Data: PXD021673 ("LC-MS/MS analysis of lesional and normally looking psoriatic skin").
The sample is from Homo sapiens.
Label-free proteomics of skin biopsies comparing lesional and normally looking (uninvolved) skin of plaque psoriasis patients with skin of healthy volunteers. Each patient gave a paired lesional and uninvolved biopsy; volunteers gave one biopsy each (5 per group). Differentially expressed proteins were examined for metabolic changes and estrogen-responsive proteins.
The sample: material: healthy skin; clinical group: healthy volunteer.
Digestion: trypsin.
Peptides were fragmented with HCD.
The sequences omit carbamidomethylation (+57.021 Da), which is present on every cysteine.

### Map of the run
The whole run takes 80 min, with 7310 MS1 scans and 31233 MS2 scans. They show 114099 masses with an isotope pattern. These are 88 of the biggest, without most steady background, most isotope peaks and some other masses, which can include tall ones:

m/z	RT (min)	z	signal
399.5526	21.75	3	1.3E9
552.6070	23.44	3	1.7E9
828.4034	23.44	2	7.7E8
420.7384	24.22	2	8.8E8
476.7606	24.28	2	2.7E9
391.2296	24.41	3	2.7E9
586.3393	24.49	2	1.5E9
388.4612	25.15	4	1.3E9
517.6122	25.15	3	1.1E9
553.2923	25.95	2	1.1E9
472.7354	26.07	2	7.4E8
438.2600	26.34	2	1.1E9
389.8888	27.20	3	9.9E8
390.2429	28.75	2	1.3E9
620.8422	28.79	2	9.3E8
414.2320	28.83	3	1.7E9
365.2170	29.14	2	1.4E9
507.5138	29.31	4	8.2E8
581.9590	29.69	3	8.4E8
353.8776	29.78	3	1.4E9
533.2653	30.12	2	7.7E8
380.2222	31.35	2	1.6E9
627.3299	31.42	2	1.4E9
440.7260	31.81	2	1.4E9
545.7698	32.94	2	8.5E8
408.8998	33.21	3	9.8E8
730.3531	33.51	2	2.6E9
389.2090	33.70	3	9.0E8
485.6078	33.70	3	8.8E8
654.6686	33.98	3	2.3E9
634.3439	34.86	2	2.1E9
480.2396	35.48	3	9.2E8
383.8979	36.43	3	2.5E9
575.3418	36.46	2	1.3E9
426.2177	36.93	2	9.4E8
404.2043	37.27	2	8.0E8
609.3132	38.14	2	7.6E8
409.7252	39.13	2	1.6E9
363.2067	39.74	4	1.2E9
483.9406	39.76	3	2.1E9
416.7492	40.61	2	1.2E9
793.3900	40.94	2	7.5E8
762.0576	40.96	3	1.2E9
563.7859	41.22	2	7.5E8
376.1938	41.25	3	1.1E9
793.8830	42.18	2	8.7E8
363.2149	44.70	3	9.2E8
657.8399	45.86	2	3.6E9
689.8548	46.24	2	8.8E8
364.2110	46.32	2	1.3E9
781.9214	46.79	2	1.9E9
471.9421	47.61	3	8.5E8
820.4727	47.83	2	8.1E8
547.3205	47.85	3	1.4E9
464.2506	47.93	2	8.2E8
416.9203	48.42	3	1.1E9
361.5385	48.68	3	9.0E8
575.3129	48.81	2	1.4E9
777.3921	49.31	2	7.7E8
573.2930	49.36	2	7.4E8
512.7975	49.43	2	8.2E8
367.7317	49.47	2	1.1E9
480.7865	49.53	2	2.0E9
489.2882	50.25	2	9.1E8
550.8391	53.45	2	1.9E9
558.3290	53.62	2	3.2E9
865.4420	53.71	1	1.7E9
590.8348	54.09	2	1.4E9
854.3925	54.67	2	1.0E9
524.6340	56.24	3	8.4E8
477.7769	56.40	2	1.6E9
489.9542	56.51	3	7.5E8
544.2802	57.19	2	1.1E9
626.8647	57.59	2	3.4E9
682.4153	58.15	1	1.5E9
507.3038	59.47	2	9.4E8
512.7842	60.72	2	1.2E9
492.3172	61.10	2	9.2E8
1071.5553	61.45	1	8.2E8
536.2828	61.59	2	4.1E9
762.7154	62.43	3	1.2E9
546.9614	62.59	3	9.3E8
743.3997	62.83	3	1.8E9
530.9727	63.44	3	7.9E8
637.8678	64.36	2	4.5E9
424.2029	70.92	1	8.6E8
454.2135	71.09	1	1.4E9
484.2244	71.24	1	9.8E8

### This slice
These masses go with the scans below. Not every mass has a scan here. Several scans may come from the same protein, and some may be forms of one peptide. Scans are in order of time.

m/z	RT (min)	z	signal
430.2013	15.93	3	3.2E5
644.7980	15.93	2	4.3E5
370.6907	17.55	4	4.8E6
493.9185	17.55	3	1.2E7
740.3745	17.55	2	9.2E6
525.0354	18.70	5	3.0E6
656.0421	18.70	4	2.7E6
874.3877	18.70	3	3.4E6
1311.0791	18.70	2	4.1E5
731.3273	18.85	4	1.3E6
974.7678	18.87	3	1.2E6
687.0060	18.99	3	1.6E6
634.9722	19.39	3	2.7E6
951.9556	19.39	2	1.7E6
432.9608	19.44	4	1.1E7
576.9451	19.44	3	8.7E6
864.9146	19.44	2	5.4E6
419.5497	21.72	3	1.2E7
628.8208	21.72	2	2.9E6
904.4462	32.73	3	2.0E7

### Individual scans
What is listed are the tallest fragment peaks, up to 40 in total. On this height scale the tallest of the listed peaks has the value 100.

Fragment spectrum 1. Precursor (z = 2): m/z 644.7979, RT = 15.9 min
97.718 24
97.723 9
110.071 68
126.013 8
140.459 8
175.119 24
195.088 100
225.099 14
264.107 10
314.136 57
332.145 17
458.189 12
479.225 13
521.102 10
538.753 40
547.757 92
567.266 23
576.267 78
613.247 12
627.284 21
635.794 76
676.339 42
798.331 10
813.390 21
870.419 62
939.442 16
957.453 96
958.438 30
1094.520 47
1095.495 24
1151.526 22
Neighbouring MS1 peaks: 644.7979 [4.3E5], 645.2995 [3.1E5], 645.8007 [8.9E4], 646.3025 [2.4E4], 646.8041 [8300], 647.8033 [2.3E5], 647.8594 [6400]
Peaks accounted for: 195.088 b2; 957.453 y9; 547.757 y10++; 576.267 y11++; 635.794 p-H2O++; 110.071 imm(H); 870.419 y8; 314.136 b3-H2O; 1094.520 y10; 676.339 y6; 538.753 y10-H2O++; 175.119 y1; 567.266 y11-H2O++; 1151.526 y11; 813.390 y7; 332.145 b3; 939.442 y9-H2O; 225.099 int HS; 479.225 y9++; 613.247 b6; 458.189 b5-H2O; 798.331 b8
Interpretation: HGHSGHGQSTQR (confidence 99%)

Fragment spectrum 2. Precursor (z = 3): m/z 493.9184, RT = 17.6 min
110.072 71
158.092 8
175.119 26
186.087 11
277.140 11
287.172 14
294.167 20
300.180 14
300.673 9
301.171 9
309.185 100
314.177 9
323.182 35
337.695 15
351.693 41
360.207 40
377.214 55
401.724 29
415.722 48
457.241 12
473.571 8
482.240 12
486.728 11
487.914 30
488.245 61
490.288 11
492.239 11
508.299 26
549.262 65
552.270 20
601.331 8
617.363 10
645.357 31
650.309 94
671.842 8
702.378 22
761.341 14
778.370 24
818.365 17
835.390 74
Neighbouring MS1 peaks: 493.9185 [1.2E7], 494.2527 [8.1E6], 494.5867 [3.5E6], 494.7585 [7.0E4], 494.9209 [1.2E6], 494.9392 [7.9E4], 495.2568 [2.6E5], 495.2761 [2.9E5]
Peaks accounted for: 650.309 y6; 835.390 y8; 110.072 imm(H); 549.262 y5; 488.245 p-NH3+++; 377.214 y3; 415.722 b7++; 351.693 b6++; 323.182 b5++; 645.357 b5; 487.914 p-H2O+++; 508.299 b4; 175.119 y1; 778.370 y7; 702.378 b6; 552.270 b10++; 294.167 b2; 818.365 y8-NH3; 761.341 y7-NH3; 457.241 b8-H2O++; 492.239 y4; 486.728 y9++; 490.288 b4-H2O; 186.087 int GQ; 277.140 b2-NH3; 617.363 a5; 314.177 b5-H2O++; 158.092 y1-NH3; 671.842 y12++
Interpretation: HRITHGQTGDTTR (confidence 99%)

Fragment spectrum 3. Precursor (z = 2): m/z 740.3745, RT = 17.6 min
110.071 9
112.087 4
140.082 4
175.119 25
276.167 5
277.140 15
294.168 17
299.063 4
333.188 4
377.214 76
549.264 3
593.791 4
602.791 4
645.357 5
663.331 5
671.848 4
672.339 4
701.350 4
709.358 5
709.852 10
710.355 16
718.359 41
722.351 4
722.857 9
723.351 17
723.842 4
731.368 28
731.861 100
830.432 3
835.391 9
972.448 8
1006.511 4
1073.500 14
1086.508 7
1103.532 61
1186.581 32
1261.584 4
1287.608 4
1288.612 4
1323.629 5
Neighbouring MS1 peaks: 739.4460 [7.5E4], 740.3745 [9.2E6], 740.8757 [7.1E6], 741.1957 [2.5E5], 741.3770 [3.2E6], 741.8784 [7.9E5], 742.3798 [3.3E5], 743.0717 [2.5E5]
The same neutral mass as scan 2, at another charge and at about the same time. Recurring here: scan 2's b2, b5, y1, y3, y5, y8 and y12++.
Peaks accounted for: 731.861 p-NH3++; 377.214 y3; 1103.532 b10; 1186.581 y11; 731.368 p-H2O++; 175.119 y1; 294.168 b2; 277.140 b2-NH3; 1073.500 y10; 835.391 y8; 110.071 imm(H); 972.448 y9; 1086.508 b10-NH3; 645.357 b5; 663.331 y12-NH3++; 276.167 y2; 1288.612 b12-NH3; 1287.608 b12-H2O; 671.848 y12++; 593.791 y11++; 602.791 b11++; 112.087 imm(R-NH3); 830.432 b7; 549.264 y5
Interpretation: HRITHGQTGDTTR (confidence 99%)

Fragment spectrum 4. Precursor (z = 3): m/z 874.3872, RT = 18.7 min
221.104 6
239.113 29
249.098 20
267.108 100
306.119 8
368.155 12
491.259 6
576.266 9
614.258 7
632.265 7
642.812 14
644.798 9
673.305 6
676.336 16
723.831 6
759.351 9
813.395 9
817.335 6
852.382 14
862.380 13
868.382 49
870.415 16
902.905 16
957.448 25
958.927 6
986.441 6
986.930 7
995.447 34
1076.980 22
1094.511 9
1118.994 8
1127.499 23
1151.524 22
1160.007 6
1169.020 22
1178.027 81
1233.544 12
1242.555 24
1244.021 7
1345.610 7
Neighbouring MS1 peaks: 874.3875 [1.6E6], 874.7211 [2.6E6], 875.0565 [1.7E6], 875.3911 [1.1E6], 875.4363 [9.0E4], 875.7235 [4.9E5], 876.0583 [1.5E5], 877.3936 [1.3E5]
Against scan 1, this peptide measures about 1332.56 Da heavier. Recurring here: that scan's y6, y7, y8, y9, y10, y11 and y11++.
Peaks accounted for: 267.108 b2; 1178.027 y23++; 868.382 p-H2O+++; 995.447 y20++; 239.113 a2; 957.448 y9; 1242.555 y24++; 1127.499 y22++; 1151.524 y11; 1076.980 y21++; 1169.020 y23-H2O++; 249.098 b2-H2O; 870.415 y8; 676.336 y6; 902.905 y18++; 852.382 y17++; 1233.544 y24-H2O++; 368.155 b3; 759.351 y15++; 576.266 y11++; 1094.511 y10; 644.798 y12++; 813.395 y7; 1118.994 y22-NH3++; 986.930 y20-NH3++; 1345.610 y13; 632.265 b5; 614.258 b5-H2O; 723.831 y14++; 986.441 y20-H2O++; 673.305 y13++; 491.259 y4; 817.335 b7
Interpretation: HETTYGQTGEATGHGHSGHGQSTQR (confidence 99%)

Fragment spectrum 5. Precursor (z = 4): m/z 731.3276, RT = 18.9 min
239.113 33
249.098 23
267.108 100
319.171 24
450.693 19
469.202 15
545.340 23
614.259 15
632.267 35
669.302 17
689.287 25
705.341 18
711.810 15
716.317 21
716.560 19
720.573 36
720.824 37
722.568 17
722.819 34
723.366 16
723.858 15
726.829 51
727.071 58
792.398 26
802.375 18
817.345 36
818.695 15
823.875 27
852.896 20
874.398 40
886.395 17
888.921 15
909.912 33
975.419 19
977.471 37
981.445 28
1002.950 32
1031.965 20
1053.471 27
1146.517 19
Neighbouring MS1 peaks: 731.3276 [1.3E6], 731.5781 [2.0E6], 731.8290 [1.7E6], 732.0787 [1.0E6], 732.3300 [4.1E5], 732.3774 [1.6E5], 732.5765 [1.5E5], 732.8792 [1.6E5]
Relative to scan 4, the neutral mass is about 301.14 Da heavier. The peaks in common include that scan's b2, b5 and b7. Moved by the same mass, divided by the ion's charge: that scan's y4 to 792.398 (y7 here), y6 to 977.471 (y9 here), y11++ to 726.829 (y14++ here), y13++ to 823.875 (y16++ here), y14++ to 874.398 (y17++ here).
Peaks accounted for: 267.108 b2; 727.071 p-NH3++++; 726.829 y14++; 874.398 y17++; 977.471 y9; 817.345 b7; 632.267 b5; 909.912 y18++; 239.113 a2; 1002.950 y20++; 823.875 y16++; 1053.471 y21++; 792.398 y7; 689.287 b6; 319.171 y3; 249.098 b2-H2O; 450.693 b8-H2O++; 975.419 b9; 818.695 y24+++; 469.202 b4; 614.259 b5-H2O
Interpretation: HETTYGQTGEATGHGHSGHGQSTQR(+0.98)GSR (confidence 80%); or HETTYGQTGEATGHGHSGHGQSTQ(+0.98)RGSR (confidence 5%)
Positional isomers that this scan does not fully resolve.

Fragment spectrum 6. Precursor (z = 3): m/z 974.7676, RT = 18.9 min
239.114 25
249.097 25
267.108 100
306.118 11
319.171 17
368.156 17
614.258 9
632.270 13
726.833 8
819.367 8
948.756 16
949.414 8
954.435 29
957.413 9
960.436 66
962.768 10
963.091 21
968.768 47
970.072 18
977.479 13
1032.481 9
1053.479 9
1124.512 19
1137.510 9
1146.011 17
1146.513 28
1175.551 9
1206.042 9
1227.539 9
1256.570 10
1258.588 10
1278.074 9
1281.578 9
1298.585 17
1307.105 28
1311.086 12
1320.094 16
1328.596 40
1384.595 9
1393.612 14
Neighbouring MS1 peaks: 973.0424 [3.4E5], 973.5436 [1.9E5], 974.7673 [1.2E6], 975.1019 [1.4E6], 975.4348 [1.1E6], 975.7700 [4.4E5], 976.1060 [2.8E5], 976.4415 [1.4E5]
Against scan 4, this peptide measures about 301.14 Da heavier. The peaks in common include scan 4's b2, b3 and b5. Moved by the same mass, divided by the ion's charge: scan 4's y6 to 977.479 (y9 here), y9 to 1258.588 (y12 here), y11++ to 726.833 (y14++ here), y18++ to 1053.479 (y21++ here), y20++ to 1146.011 (y23++ here).
Peaks accounted for: 267.108 b2; 960.436 y9-NH3; 968.768 p-H2O+++; 1328.596 y26++; 1146.513 y23++ iso1; 249.097 b2-H2O; 239.114 a2; 319.171 y3; 368.156 b3; 1146.011 y23++; 1320.094 y26-NH3++; 632.270 b5; 977.479 y9; 1258.588 y12; 1227.539 y24++; 1384.595 y27-NH3++; 614.258 b5-H2O; 1053.479 y21++; 957.413 b9-H2O; 1278.074 y25++; 1137.510 y23-NH3++; 726.833 y14++
Interpretation: HETTYGQTGEATGHGHSGHGQSTQR(+0.98)GSR (confidence 60%); or HETTYGQTGEATGHGHSGHGQSTQ(+0.98)RGSR (confidence 15%); or HETTYGQTGEATGHGHSGHGQ(+0.98)STQRGSR (confidence 15%)
Positional isomers that this scan does not fully resolve.

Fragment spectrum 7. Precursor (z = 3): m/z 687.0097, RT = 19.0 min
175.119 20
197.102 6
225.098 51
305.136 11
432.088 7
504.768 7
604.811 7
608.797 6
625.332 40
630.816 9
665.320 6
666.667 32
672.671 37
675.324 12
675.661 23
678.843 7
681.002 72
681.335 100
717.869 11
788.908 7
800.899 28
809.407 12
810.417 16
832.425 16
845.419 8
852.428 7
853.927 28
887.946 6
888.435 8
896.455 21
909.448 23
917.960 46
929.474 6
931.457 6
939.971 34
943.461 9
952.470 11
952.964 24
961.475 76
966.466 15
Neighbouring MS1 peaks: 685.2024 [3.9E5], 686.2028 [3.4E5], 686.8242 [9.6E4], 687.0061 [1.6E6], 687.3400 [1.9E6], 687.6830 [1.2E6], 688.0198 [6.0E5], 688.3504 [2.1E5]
Peaks accounted for: 681.335 p-NH3+++; 961.475 y18++; 681.002 p-H2O+++; 225.098 b2; 917.960 y17++; 625.332 y11++; 853.927 y16++; 952.964 y18-NH3++; 909.448 y17-NH3++; 175.119 y1; 810.417 y15++; 952.470 y18-H2O++; 717.869 y13++; 845.419 y16-NH3++; 197.102 a2
Interpretation: HSQSGQGQSTQTGSRVTR(+0.98)R (confidence 40%); or HSQSGQGQSTQTGSR(+0.98)VTRR (confidence 35%); or HSQSGQGQSTQ(+0.98)TGSRVTRR (confidence 15%)
Positional isomers that this scan does not fully resolve.

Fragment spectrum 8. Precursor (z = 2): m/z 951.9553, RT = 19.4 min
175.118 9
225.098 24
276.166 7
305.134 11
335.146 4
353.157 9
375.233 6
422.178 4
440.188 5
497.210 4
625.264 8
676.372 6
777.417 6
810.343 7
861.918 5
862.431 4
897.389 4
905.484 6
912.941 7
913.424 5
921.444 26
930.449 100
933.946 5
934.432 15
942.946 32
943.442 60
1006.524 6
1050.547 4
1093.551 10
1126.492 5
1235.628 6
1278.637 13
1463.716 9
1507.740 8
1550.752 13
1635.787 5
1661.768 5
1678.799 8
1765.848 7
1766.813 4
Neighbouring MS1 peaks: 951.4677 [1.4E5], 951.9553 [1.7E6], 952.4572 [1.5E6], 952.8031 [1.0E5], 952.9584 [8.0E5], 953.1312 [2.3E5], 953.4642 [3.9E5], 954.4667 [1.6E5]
Peaks accounted for: 943.442 p-NH3++; 942.946 p-H2O++; 225.098 b2; 1550.752 y15; 1278.637 y12; 1093.551 y10; 1463.716 y14; 175.118 y1; 353.157 b3; 1678.799 y16; 625.264 b6; 276.166 y2; 810.343 b8; 1765.848 y17; 676.372 y6; 777.417 y7; 905.484 y8; 1006.524 y9; 375.233 y3; 1661.768 y16-NH3; 440.188 b4; 1126.492 b11; 497.210 b5; 335.146 b3-H2O; 422.178 b4-H2O; 897.389 b9
Interpretation: HSQSGQGQSTQTGSR(+0.98)VTR (confidence 90%)

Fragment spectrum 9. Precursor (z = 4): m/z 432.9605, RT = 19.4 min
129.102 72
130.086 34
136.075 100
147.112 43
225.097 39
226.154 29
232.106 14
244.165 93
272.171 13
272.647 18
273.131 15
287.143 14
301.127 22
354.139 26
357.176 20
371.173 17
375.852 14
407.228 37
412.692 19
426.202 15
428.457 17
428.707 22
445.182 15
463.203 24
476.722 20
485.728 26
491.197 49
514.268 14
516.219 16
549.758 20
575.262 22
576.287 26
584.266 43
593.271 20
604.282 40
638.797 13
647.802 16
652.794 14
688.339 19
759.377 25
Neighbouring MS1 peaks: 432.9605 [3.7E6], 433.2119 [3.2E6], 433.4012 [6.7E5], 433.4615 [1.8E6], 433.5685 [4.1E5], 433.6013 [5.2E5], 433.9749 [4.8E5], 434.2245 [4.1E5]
Peaks accounted for: 136.075 imm(Y); 244.165 y2; 129.102 y1-H2O; 491.197 b4; 584.266 b11-H2O++; 147.112 y1; 604.282 b5; 225.097 b2; 407.228 y3; 130.086 y1-NH3; 226.154 y2-H2O; 354.139 b3; 576.287 a5; 485.728 b8++; 759.377 y7; 463.203 a4; 301.127 int HY; 428.707 p-NH3++++; 549.758 b10++; 593.271 b11++; 476.722 b8-H2O++; 688.339 y6; 412.692 b7-H2O++; 272.647 y4++; 371.173 b6++; 428.457 p-H2O++++; 445.182 int GSHY; 652.794 b12-H2O++; 375.852 y10+++
Interpretation: HSEHIHTQAGSHYPK (confidence 99%)

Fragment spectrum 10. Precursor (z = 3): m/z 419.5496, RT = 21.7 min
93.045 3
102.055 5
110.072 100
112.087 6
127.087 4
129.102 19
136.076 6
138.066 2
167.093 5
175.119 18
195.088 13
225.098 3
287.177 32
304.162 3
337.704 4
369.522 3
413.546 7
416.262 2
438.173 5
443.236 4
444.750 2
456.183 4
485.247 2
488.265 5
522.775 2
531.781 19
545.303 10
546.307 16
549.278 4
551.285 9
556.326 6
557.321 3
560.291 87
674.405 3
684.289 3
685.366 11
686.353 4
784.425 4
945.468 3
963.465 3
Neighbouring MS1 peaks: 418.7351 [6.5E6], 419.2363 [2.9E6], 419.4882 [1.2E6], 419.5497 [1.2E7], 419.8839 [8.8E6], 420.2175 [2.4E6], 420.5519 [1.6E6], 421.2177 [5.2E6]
Peaks accounted for: 110.072 imm(H); 560.291 y10++; 287.177 y4++; 531.781 y9++; 175.119 y1; 195.088 b2; 685.366 y5-NH3; 551.285 y10-H2O++; 413.546 p-H2O+++; 556.326 y4-NH3; 112.087 imm(R-NH3); 438.173 b5-H2O; 102.055 imm(E); 167.093 a2; 488.265 y8++; 443.236 y3-NH3; 456.183 b5; 784.425 y6-NH3; 684.289 b7; 304.162 y2; 522.775 y9-H2O++; 444.750 y7++
Interpretation: HGSSSVELRER (confidence 99%)

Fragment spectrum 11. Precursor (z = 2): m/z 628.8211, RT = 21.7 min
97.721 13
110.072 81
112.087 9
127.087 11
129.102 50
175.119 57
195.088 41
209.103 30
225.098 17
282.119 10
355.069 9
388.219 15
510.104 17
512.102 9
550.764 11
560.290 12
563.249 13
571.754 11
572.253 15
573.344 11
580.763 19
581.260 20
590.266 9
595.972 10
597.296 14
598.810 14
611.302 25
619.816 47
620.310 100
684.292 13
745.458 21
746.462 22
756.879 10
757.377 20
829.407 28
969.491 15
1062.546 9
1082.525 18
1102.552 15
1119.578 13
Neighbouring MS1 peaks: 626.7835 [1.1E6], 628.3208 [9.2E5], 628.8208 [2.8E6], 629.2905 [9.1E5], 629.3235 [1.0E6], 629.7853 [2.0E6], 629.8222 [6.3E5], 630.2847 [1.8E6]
The same neutral mass as scan 10, in a different charge state and at about the same time. Shared peaks include scan 10's b2, b7, y1 and y10++.
Peaks accounted for: 620.310 p-NH3++; 110.072 imm(H); 175.119 y1; 619.816 p-H2O++; 195.088 b2; 1082.525 b10; 1102.552 y10-NH3; 1119.578 y10; 684.292 b7; 560.290 y10++; 573.344 y4; 282.119 b3; 1062.546 y9; 112.087 imm(R-NH3)
Interpretation: HGSSSVELRER (confidence 99%)

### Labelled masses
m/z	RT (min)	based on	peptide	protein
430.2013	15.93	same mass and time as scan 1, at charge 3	HGHSGHGQSTQR	FLG2
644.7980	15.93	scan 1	HGHSGHGQSTQR	FLG2
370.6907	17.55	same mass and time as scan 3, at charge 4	HRITHGQTGDTTR	FLG2
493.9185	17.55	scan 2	HRITHGQTGDTTR	FLG2
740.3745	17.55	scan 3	HRITHGQTGDTTR	FLG2
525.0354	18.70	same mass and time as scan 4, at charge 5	HETTYGQTGEATGHGHSGHGQSTQR	FLG2
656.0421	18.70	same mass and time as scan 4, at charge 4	HETTYGQTGEATGHGHSGHGQSTQR	FLG2
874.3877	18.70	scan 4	HETTYGQTGEATGHGHSGHGQSTQR	FLG2
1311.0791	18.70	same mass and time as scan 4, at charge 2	HETTYGQTGEATGHGHSGHGQSTQR	FLG2
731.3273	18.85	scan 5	HETTYGQTGEATGHGHSGHGQSTQR(+0.98)GSR (site uncertain)	FLG2
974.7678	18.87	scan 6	HETTYGQTGEATGHGHSGHGQSTQR(+0.98)GSR (site uncertain)	FLG2
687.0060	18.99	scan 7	HSQSGQGQSTQTGSRVTR(+0.98)R (site uncertain)	FLG2
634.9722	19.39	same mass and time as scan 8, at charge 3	HSQSGQGQSTQTGSR(+0.98)VTR	FLG2
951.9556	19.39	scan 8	HSQSGQGQSTQTGSR(+0.98)VTR	FLG2
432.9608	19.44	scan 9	HSEHIHTQAGSHYPK	FLG2
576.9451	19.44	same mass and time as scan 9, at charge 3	HSEHIHTQAGSHYPK	FLG2
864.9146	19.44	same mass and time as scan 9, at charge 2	HSEHIHTQAGSHYPK	FLG2
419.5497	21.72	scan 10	HGSSSVELRER	FLG2
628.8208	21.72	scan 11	HGSSSVELRER	FLG2
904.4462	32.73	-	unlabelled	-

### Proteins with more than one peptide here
- Scans 1, 2, 3, 4, 5, 6, 7, 8, 9, 10 and 11: 8 peptides of Filaggrin-2 (FLG2, Q5D862). These scans cover residues 197-207, 1249-1267, 1288-1302, 1388-1415 and 1540-1552 of its 2391 residues.